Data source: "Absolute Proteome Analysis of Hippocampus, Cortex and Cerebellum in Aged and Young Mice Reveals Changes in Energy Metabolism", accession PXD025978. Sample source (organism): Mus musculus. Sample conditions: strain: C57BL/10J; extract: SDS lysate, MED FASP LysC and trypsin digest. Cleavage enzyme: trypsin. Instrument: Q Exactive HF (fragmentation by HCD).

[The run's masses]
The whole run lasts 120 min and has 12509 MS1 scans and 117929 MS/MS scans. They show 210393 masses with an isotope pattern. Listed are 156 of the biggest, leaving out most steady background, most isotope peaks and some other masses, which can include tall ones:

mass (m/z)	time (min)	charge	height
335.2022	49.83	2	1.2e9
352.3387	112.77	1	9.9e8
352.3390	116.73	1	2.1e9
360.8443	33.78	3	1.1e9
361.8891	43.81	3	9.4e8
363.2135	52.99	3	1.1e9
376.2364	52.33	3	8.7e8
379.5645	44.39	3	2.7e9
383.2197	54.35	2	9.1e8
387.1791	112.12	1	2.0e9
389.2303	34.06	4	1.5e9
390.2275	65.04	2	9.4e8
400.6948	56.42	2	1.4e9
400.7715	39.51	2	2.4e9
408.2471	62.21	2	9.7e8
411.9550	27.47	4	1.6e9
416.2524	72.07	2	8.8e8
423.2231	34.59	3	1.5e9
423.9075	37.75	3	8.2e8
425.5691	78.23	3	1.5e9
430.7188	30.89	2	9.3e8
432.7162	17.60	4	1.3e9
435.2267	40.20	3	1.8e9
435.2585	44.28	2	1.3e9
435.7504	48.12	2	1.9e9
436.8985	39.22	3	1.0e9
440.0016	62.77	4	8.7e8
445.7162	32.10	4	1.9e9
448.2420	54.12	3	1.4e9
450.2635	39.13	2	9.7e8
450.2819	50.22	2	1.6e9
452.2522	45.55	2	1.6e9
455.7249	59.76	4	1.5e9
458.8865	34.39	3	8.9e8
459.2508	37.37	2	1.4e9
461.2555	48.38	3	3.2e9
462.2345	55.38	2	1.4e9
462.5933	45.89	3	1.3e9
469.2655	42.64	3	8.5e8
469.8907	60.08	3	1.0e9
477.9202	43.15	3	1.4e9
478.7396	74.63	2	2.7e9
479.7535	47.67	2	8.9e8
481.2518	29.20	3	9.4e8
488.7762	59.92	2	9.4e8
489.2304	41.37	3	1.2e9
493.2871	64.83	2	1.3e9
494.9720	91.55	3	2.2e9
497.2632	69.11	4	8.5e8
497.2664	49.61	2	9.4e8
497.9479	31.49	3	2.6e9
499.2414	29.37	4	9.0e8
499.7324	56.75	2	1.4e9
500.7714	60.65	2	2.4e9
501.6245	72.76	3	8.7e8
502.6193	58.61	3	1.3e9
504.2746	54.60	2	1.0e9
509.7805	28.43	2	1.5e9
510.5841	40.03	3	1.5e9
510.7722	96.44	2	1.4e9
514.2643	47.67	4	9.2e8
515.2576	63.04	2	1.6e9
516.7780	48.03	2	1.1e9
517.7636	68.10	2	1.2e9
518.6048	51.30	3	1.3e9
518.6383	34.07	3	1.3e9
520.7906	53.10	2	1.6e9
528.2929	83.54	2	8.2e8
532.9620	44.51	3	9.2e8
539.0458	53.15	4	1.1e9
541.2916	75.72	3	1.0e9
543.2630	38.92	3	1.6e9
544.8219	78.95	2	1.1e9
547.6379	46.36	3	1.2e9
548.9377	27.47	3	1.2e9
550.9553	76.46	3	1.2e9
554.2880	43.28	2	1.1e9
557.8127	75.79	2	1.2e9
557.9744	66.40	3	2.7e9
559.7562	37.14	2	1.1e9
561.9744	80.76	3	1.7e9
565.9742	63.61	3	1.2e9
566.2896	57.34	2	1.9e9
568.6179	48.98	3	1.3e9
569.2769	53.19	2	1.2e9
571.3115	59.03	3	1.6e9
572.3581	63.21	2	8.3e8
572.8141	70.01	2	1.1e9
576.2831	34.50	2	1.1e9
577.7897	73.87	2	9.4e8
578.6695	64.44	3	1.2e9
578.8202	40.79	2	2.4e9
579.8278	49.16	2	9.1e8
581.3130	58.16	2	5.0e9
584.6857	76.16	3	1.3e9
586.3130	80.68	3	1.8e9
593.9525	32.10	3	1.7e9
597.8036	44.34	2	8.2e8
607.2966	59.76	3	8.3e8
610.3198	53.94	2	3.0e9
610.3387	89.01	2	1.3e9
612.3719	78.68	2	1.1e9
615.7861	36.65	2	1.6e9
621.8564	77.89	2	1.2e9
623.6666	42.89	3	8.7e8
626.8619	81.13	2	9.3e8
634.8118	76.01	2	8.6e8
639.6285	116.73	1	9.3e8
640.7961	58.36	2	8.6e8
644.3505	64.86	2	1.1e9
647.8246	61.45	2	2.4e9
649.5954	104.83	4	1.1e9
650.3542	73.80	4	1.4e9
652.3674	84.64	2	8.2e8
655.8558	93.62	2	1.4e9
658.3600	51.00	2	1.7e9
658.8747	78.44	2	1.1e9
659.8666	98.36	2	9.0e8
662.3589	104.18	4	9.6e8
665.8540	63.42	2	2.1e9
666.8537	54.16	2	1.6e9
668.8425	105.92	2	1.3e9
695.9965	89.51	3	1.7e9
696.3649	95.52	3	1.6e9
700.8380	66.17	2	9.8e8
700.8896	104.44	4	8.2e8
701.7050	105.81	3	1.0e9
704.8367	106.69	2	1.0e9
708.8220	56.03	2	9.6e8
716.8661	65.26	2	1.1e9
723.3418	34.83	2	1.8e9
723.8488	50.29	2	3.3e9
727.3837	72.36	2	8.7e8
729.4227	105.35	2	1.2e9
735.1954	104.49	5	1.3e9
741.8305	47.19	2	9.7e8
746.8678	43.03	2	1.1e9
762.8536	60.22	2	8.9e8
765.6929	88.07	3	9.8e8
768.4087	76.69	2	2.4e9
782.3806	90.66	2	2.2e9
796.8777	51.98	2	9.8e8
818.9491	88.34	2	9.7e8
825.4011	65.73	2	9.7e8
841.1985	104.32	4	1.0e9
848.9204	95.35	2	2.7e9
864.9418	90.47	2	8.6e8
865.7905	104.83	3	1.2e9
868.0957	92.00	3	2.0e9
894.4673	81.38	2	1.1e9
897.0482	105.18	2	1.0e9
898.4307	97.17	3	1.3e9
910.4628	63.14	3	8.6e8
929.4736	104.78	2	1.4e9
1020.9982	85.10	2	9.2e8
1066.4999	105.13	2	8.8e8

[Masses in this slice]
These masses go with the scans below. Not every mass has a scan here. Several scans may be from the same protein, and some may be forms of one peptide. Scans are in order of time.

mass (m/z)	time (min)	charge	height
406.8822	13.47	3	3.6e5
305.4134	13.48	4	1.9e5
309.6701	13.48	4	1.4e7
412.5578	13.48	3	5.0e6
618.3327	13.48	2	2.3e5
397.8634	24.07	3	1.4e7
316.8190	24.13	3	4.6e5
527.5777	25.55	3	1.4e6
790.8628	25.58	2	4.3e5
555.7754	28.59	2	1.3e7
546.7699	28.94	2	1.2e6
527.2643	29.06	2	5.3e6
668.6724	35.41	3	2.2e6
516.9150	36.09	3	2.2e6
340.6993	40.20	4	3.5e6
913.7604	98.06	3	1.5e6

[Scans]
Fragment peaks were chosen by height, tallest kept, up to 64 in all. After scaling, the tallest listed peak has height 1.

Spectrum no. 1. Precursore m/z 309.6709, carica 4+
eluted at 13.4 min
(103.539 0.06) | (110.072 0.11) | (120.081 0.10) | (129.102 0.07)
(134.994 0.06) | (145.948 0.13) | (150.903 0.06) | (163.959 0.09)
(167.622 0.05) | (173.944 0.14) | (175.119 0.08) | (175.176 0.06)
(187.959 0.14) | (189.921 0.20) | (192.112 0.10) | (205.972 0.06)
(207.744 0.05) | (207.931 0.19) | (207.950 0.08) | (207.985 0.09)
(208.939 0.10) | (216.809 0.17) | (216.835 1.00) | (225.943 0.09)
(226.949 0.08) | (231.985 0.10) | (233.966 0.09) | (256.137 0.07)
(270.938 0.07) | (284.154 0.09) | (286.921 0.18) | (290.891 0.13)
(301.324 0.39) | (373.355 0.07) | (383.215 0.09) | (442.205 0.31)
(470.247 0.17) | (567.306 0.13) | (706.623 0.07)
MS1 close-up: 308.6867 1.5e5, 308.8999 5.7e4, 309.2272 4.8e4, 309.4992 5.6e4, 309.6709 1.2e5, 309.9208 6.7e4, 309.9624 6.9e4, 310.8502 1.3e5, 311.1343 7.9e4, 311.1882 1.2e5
Fragment annotation: 175.119: y1, 383.215: y3, 192.112: y3^2+, 470.247: y4, 567.306: y5, 284.154: y5^2+, 442.205: b4-NH3, 110.072: immonium H
First choice: QSRSPLPSHAR
Confidence: good, 90%
Source protein: Isoform 4 of Myelin basic protein (Mbp, P04370-4)

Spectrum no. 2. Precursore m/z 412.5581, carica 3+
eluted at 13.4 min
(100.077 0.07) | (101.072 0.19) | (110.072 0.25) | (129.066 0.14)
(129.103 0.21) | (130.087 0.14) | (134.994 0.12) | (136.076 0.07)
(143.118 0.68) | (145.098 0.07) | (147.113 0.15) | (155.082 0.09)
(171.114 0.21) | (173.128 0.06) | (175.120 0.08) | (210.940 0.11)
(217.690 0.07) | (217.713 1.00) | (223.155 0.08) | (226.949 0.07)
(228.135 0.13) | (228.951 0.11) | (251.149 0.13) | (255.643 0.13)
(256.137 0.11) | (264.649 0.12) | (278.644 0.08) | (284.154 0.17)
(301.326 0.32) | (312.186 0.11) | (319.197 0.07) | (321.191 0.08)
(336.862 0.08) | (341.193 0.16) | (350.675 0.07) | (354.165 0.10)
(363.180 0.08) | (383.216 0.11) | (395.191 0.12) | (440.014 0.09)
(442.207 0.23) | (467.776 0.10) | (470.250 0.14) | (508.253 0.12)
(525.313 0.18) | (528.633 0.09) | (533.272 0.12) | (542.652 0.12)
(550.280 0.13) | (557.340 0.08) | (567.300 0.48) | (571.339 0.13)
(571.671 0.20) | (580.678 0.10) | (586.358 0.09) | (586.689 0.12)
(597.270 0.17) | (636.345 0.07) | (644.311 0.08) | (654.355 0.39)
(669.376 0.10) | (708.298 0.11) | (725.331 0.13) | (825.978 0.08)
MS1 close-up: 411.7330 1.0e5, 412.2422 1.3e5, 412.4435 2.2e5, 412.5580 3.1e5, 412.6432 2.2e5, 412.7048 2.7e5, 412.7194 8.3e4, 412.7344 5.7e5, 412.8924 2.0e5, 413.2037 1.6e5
Same neutral mass as scan 1, at another charge and at about the same time. Shared peaks include that scan's y1, y3, y4, y5 and y5^2+.
Fragment annotation: 175.120: y1, 383.216: y3, 470.250: y4, 567.300: y5, 284.154: y5^2+, 278.644: b5^2+, 669.376: b6, 550.280: y5-NH3, 442.207: b4-NH3, 101.072: a1, 341.193: int. RSP, 110.072: immonium H
First choice: QSRSPLPSHAR
Confidence: firm, 99%
Source protein: Isoform 4 of Myelin basic protein (Mbp, P04370-4)

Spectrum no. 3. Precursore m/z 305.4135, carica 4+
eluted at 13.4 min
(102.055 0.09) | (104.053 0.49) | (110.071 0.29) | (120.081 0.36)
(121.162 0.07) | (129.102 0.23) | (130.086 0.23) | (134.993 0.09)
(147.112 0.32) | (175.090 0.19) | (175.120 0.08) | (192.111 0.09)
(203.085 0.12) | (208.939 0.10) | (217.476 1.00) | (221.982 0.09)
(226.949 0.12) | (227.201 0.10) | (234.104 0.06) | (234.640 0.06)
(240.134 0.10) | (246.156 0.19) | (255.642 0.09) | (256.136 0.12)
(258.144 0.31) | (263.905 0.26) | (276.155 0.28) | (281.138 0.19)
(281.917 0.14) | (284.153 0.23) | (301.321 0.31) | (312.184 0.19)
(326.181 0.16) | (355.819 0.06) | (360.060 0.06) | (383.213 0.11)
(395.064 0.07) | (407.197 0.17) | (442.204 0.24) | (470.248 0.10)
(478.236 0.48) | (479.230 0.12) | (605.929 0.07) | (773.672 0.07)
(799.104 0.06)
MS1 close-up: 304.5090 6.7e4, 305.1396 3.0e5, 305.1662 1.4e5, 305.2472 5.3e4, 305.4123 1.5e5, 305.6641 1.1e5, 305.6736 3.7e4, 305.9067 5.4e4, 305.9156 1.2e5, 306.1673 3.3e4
Compared with scan 2, this peptide measures about 17.03 Da lighter. Recurring here: scan 2's y1, y3, y4 and y5^2+.
Fragment annotation: 175.120: y1, 246.156: y2, 383.213: y3, 192.111: y3^2+, 470.248: y4, 284.153: y5^2+, 442.204: b4, 478.236: b9-H2O^2+, 110.071: immonium H
First choice: (-17.03)-QSRSPLPSHAR
Confidence: firm, 99%
Source protein: Isoform 4 of Myelin basic protein (Mbp, P04370-4)

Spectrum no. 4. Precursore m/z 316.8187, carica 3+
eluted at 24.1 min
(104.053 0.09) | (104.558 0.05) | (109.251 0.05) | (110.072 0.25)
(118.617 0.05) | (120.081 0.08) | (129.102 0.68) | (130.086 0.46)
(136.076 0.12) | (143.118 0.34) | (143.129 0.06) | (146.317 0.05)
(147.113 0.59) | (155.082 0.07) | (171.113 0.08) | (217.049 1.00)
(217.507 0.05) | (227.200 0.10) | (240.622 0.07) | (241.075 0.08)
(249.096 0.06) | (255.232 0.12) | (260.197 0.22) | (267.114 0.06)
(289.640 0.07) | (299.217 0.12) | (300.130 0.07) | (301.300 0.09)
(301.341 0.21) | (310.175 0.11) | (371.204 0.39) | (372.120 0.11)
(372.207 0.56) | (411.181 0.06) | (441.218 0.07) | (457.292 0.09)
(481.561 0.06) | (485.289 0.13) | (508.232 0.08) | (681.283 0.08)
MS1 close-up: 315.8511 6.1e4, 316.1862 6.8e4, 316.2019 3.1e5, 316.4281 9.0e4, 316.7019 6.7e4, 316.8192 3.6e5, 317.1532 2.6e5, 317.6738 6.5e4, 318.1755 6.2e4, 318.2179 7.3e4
Fragment annotation: 147.113: y1, 310.175: y2, 441.218: y3, 289.640: y4^2+, 681.283: y5, 155.082: b2, 508.232: b5, 129.102: y1-H2O, 130.086: y1-NH3, 411.181: int. GLCH, 104.053: immonium M, 110.072: immonium H, 136.076: immonium Y
First choice: PGLCHMYK
Confidence: firm, 99%
Source protein: Isoform 4 of Myelin basic protein (Mbp, P04370-4)

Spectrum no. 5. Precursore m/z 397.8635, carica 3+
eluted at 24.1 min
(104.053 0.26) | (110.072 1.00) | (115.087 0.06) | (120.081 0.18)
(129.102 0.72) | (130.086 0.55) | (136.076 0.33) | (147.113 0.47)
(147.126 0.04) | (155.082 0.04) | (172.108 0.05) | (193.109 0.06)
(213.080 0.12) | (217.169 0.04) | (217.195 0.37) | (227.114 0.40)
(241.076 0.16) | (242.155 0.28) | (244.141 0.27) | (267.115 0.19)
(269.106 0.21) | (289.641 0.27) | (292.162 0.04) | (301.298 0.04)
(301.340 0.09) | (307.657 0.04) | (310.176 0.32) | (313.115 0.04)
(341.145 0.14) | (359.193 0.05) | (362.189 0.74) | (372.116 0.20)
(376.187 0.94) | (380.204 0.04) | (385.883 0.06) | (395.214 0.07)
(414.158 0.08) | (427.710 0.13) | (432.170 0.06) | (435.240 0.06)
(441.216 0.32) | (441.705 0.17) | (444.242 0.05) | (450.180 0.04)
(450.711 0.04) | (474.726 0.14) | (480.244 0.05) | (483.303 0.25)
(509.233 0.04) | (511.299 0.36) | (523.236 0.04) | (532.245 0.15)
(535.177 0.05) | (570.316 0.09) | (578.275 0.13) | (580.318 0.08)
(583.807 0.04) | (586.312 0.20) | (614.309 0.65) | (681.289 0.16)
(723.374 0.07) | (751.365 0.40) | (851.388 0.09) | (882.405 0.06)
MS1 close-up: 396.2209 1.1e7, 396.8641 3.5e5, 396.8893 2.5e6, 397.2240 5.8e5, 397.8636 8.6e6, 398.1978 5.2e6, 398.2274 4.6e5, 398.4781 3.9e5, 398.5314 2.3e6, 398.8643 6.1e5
Against scan 4, this peptide measures about 243.13 Da heavier. Shared peaks include scan 4's y1, y2, y3, y4^2+ and y5. Moved by the same mass: that scan's b5 to 751.365 (b7 here).
Fragment annotation: 147.113: y1, 310.176: y2, 441.216: y3, 578.275: y4, 289.641: y4^2+, 681.289: y5, 341.145: y5^2+, 851.388: y7, 474.726: y8^2+, 244.141: b2, 511.299: b5, 614.309: b6, 307.657: b6^2+, 751.365: b7, 376.187: b7^2+, 882.405: b8, 441.705: b8^2+, 523.236: b9^2+, 129.102: y1-H2O, 130.086: y1-NH3, 227.114: b2-NH3, 380.204: b4-H2O, 483.303: a5, 586.312: a6, 723.374: a7, 155.082: int. PG, 213.080: int. CH-CO, 241.076: int. CH, 269.106: int. HM, 372.116: int. CHM, 432.170: int. HMY, 535.177: int. CHMY, 104.053: immonium M, 110.072: immonium H, 136.076: immonium Y
First choice: SRPGLCHMYK
Confidence: firm, 99%
Source protein: Isoform 4 of Myelin basic protein (Mbp, P04370-4)

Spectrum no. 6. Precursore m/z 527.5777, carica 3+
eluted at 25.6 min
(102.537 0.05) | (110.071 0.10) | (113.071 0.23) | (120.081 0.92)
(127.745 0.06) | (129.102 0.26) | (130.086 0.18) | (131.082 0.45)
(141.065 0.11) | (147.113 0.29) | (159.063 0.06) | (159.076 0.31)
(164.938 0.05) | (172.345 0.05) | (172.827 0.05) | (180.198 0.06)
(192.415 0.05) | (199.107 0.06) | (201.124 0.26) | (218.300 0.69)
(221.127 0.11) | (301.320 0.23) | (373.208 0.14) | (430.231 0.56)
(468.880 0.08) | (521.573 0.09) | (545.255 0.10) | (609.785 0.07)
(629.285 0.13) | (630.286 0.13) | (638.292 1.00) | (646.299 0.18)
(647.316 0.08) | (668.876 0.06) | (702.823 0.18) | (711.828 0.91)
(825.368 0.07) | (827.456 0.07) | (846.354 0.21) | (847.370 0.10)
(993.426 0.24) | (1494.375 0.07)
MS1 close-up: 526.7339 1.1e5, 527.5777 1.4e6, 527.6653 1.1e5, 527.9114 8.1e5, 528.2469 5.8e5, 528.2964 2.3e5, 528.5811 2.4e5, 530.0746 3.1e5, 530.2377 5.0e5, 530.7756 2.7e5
Fragment annotation: 147.113: y1, 373.208: y3, 430.231: y4, 545.255: y5, 646.299: y6, 609.785: y11^2+, 638.292: y12^2+, 711.828: y13^2+, 159.076: b2, 129.102: y1-H2O, 130.086: y1-NH3, 702.823: y13-H2O^2+, 141.065: b2-H2O, 131.082: a2, 521.573: precursor-H2O^3+, 120.081: immonium F
First choice: GTFGTRDAETDGPEK
Confidence: firm, 99%
Source protein: Pumilio homolog 2 (Pum2, Q80U58)

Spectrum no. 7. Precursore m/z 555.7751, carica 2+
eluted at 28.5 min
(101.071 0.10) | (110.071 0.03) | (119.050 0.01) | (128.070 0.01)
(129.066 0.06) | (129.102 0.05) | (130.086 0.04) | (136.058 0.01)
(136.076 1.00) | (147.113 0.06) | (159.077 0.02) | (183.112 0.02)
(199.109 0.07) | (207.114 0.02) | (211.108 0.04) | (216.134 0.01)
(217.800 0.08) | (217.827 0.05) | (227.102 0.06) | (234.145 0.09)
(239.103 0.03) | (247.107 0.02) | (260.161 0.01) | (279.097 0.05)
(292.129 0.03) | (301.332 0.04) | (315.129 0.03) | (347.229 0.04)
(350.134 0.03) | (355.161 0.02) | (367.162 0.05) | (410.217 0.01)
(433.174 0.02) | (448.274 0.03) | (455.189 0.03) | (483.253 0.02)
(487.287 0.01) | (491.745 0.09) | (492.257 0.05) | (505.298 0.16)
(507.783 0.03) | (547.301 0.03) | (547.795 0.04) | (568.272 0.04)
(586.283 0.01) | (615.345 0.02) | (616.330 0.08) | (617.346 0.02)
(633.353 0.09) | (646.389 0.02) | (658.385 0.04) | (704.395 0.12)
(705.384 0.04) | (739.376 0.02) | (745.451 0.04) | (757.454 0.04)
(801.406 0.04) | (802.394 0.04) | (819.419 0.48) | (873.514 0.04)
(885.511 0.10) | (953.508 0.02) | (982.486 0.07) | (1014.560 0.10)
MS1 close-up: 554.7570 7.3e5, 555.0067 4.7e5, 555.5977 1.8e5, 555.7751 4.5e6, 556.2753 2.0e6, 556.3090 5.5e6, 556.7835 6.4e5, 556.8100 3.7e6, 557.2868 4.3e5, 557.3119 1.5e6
Fragment annotation: 147.113: y1, 234.145: y2, 347.229: y3, 448.274: y4, 505.298: y5, 633.353: y6, 704.395: y7, 819.419: y8, 410.217: y8^2+, 982.486: y9, 491.745: y9^2+, 129.066: b2, 292.129: b3, 129.102: y1-H2O, 130.086: y1-NH3, 216.134: y2-H2O, 487.287: y5-H2O, 615.345: y6-H2O, 616.330: y6-NH3, 801.406: y8-H2O, 802.394: y8-NH3, 101.071: a2, 159.077: int. GT, 279.097: int. YD, 315.129: int. DAQ, 350.134: int. AYD, 136.076: immonium Y
First choice: GAYDAQGTLSK
Confidence: firm, 99%
Source protein: Isoform 4 of Myelin basic protein (Mbp, P04370-4) (or a close relative)

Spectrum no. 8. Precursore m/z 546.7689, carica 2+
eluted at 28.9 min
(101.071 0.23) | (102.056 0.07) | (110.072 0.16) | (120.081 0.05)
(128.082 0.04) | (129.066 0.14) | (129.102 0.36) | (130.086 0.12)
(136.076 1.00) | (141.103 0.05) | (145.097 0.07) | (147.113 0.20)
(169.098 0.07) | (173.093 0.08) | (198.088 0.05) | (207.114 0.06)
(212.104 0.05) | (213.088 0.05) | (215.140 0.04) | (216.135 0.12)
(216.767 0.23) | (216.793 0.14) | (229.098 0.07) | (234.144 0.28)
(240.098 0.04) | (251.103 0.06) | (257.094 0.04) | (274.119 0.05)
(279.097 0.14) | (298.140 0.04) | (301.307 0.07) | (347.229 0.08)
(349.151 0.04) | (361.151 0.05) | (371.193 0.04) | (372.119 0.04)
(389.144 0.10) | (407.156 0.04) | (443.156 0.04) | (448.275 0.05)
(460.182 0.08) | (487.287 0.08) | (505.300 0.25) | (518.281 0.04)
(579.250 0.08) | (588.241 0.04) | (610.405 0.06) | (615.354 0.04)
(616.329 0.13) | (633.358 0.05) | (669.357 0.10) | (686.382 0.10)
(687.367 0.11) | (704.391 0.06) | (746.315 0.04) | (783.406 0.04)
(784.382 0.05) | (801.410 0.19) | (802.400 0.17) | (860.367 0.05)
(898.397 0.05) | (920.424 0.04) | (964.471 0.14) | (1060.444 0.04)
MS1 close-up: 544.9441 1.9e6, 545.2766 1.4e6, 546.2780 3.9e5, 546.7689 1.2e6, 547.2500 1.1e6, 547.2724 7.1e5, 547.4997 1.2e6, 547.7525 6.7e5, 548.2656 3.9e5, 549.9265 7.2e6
Against scan 7, this peptide measures about 18.01 Da lighter. Shared peaks include that scan's b2, y1, y2, y3, y4, y5, y6 and y7. Shifted by that mass: scan 7's y8 to 801.410, y9 to 964.471.
Fragment annotation: 147.113: y1, 234.144: y2, 347.229: y3, 448.275: y4, 505.300: y5, 633.358: y6, 704.391: y7, 801.410: y8, 964.471: y9, 129.066: b2, 389.144: b4, 460.182: b5, 588.241: b6, 746.315: b8, 129.102: y1-H2O, 130.086: y1-NH3, 216.135: y2-H2O, 487.287: y5-H2O, 615.354: y6-H2O, 616.329: y6-NH3, 686.382: y7-H2O, 687.367: y7-NH3, 783.406: y8-H2O, 784.382: y8-NH3, 274.119: b3-H2O, 101.071: a2, 361.151: a4, 215.140: int. TL, 136.076: immonium Y
First choice: GAYD(-18.01)AQGTLSK
Confidence: good, 90%
Source protein: Isoform 4 of Myelin basic protein (Mbp, P04370-4) (or a close relative)

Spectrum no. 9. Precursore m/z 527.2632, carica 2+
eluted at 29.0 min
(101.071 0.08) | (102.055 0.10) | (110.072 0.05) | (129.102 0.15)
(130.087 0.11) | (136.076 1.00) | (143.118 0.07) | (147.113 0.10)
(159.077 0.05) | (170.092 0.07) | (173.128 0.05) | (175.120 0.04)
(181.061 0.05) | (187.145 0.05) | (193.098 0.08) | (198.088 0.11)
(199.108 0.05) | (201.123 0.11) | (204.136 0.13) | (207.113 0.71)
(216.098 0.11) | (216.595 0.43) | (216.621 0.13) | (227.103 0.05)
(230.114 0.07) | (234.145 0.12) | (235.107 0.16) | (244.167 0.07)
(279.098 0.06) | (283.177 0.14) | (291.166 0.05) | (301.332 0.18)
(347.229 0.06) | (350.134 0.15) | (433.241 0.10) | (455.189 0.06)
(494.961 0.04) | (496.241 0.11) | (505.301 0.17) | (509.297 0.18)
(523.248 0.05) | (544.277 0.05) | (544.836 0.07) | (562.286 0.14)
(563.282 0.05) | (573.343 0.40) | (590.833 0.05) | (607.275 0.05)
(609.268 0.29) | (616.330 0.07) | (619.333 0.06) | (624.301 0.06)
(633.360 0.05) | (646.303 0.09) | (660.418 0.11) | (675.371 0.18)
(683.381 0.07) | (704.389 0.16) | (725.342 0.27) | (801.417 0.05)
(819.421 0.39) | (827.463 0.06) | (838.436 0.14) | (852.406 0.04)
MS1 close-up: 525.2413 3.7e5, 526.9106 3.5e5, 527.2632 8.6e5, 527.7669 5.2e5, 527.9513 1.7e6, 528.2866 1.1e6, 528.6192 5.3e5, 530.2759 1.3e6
Relative to scan 7, the neutral mass is about 57.02 Da lighter. Recurring here: scan 7's y1, y2, y3, y5, y6, y7 and y8. Shifted by that mass: that scan's b3 to 235.107 (b2 here).
Fragment annotation: 147.113: y1, 234.145: y2, 347.229: y3, 505.301: y5, 633.360: y6, 704.389: y7, 819.421: y8, 235.107: b2, 350.134: b3, 129.102: y1-H2O, 130.087: y1-NH3, 616.330: y6-NH3, 801.417: y8-H2O, 207.113: a2, 101.071: immonium Q, 136.076: immonium Y
First choice: AYDAQGTLSK
Confidence: firm, 99%
Source protein: Isoform 4 of Myelin basic protein (Mbp, P04370-4) (or a close relative)

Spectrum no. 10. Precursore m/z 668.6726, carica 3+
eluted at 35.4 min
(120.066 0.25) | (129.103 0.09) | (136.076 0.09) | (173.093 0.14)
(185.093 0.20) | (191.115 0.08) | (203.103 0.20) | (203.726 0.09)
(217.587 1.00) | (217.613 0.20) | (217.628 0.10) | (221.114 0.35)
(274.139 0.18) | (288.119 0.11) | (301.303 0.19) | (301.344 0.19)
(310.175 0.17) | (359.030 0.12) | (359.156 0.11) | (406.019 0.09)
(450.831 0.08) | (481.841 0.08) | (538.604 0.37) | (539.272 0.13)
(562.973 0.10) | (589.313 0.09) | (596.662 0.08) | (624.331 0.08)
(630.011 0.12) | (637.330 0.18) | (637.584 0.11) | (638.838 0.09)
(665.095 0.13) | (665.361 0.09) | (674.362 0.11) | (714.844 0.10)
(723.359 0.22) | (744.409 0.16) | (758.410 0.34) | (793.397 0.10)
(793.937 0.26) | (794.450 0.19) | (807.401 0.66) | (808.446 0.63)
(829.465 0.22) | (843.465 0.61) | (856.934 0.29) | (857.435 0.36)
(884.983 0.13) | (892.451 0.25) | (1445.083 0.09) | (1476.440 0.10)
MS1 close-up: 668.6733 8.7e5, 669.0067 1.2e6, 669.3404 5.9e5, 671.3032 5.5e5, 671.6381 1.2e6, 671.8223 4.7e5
Fragment annotation: 120.066: y1, 221.114: y2, 758.410: y8, 665.361: y13^2+, 843.465: y16^2+, 723.359: b12^2+, 807.401: b14^2+, 856.934: b15^2+, 892.451: b16^2+, 203.103: y2-H2O, 274.139: y3-H2O, 674.362: b12-H3PO4^2+, 714.844: b12-NH3^2+, 857.435: b15^2+ M+1
First choice: T(+79.97)HTRVSVQRTQAPAVATT
Confidence: speculative, 30%
Alternatives: THTRVS(+79.97)VQRTQAPAVATT - speculative, 25%; THT(+79.97)RVSVQRTQAPAVATT - speculative, 20%; THTRVSVQRT(+79.97)QAPAVATT - speculative, 10%
Source protein: Small ribosomal subunit protein uS5 (Rps2, P25444)

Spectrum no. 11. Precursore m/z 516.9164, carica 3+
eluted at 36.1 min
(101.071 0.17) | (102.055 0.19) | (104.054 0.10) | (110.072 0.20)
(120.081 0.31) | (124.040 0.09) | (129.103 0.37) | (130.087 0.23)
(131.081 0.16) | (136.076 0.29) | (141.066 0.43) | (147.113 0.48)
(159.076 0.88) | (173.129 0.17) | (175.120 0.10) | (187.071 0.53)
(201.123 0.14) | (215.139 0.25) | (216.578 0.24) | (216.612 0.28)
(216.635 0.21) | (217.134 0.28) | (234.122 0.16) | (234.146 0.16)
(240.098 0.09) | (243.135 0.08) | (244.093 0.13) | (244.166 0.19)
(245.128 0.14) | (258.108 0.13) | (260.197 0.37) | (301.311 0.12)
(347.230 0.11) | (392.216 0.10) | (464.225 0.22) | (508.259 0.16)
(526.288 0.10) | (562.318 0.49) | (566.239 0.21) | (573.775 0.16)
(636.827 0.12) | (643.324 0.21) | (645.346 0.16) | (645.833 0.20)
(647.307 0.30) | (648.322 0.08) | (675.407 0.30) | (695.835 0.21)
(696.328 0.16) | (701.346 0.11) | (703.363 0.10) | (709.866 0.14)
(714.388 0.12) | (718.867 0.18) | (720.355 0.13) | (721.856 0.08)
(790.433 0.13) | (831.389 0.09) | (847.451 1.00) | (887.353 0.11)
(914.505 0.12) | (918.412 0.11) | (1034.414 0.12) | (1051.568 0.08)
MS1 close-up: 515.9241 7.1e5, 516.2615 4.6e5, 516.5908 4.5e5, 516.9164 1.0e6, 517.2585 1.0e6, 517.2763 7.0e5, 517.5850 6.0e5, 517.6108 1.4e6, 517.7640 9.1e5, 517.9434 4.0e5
Fragment annotation: 147.113: y1, 260.197: y2, 573.775: y9^2+, 647.307: y10^2+, 695.835: y11^2+, 464.225: y11^3+, 159.076: b2, 129.103: y1-H2O, 130.087: y1-NH3, 141.066: b2-H2O, 131.081: a2, 101.071: immonium Q, 102.055: immonium E, 120.081: immonium F
First choice: ASPFEEDQNRDLK
Confidence: good, 90%
Source protein: Pumilio homolog 2 (Pum2, Q80U58)

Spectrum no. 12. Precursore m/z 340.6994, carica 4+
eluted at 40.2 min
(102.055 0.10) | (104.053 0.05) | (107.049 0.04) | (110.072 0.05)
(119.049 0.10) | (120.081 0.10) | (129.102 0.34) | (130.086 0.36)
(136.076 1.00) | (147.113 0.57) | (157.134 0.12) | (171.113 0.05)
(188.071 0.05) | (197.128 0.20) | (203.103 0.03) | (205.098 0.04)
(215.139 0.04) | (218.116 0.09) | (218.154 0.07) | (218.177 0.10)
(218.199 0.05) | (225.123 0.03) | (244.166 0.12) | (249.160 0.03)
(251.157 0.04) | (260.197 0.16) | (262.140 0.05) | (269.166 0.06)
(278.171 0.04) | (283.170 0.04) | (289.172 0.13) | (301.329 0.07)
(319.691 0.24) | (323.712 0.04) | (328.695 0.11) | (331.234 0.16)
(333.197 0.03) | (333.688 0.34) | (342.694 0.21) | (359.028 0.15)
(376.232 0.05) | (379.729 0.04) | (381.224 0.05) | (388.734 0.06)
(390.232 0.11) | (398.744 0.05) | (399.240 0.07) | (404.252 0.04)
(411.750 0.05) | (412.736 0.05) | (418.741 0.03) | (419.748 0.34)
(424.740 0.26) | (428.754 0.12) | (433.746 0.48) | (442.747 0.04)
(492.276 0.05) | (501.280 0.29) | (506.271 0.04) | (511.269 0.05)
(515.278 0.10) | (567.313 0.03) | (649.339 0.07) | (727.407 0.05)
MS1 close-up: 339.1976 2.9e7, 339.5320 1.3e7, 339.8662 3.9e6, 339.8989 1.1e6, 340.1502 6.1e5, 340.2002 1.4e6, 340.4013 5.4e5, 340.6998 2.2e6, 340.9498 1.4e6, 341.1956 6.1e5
Fragment annotation: nothing assigned
First choice: unidentified

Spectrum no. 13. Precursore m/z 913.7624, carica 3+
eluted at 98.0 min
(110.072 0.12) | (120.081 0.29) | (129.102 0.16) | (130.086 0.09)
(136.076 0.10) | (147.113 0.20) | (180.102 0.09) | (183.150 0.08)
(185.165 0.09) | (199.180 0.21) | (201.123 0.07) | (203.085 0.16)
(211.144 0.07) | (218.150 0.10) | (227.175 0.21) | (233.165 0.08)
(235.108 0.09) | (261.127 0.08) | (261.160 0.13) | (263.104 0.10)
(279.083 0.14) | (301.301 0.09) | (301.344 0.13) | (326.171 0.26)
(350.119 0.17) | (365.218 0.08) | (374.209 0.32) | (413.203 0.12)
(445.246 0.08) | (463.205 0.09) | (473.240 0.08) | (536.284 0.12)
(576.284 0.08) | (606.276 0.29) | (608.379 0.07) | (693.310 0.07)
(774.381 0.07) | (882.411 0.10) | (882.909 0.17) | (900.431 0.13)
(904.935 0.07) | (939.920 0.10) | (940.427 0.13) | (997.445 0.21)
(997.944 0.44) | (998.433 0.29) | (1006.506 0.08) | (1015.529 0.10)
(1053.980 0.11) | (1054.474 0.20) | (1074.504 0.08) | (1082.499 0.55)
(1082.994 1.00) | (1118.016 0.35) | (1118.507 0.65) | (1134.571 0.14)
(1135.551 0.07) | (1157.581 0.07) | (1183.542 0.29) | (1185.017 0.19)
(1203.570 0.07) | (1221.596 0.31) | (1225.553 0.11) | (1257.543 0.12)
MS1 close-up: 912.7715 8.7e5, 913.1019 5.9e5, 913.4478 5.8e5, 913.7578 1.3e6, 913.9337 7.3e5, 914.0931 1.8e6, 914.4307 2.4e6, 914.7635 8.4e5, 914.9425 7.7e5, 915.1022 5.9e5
Fragment annotation: 147.113: y1, 218.150: y2, 365.218: y3, 536.284: y5, 882.411: y17^2+, 939.920: y18^2+, 997.445: y19^2+, 1053.980: y20^2+, 1082.499: y21^2+, 1118.016: y22^2+, 1183.542: y23^2+, 227.175: b2, 374.209: b3, 576.284: b5, 129.102: y1-H2O, 130.086: y1-NH3, 201.123: y2-NH3, 1221.596: y12-NH3, 199.180: a2, 350.119: int. M(+15.99)MA, 463.205: int. LM(+15.99)MA, 120.081: immonium F, 136.076: immonium Y, 882.909: y17^2+ M+1, 940.427: y18^2+ M+1, 997.944: y19^2+ M+1, 1054.474: y20^2+ M+1, 1082.994: y21^2+ M+1
First choice: LLM(+15.99)MAGIDDCYTSARGCTATLGNFAK
Confidence: good, 90%
Source protein: Small ribosomal subunit protein uS5 (Rps2, P25444)

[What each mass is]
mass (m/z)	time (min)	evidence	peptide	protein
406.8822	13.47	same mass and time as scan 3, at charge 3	(-17.03)-QSRSPLPSHAR	Mbp
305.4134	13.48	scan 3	(-17.03)-QSRSPLPSHAR	Mbp
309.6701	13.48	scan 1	QSRSPLPSHAR	Mbp
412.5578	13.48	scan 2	QSRSPLPSHAR	Mbp
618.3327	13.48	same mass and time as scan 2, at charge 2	QSRSPLPSHAR	Mbp
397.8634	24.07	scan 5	SRPGLCHMYK	Mbp
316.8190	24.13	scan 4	PGLCHMYK	Mbp
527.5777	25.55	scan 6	GTFGTRDAETDGPEK	Pum2
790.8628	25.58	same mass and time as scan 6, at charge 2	GTFGTRDAETDGPEK	Pum2
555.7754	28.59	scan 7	GAYDAQGTLSK	Mbp (or a close relative)
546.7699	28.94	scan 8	GAYD(-18.01)AQGTLSK	Mbp (or a close relative)
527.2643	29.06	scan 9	AYDAQGTLSK	Mbp (or a close relative)
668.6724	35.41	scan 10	T(+79.97)HTRVSVQRTQAPAVATT (site uncertain)	Rps2
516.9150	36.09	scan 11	ASPFEEDQNRDLK	Pum2
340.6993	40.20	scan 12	unknown	-
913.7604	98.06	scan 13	LLM(+15.99)MAGIDDCYTSARGCTATLGNFAK	Rps2

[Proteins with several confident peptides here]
- Scans 1, 2, 3, 4, 5, 7, 8 and 9: 5 peptides of Isoform 4 of Myelin basic protein (Mbp, P04370-4). These scans cover residues 63-83 and 167-177 of its 195 residues. 2 of the peptides could also come from a close relative.
- Scans 6 and 11: 2 peptides of Pumilio homolog 2 (Pum2, Q80U58). These scans cover residues 114-128 and 135-147 of its 1066 residues.
- Scans 10 and 13: 2 peptides of Small ribosomal subunit protein uS5 (Rps2, P25444). These scans cover residues 213-238 and 276-293 of its 293 residues.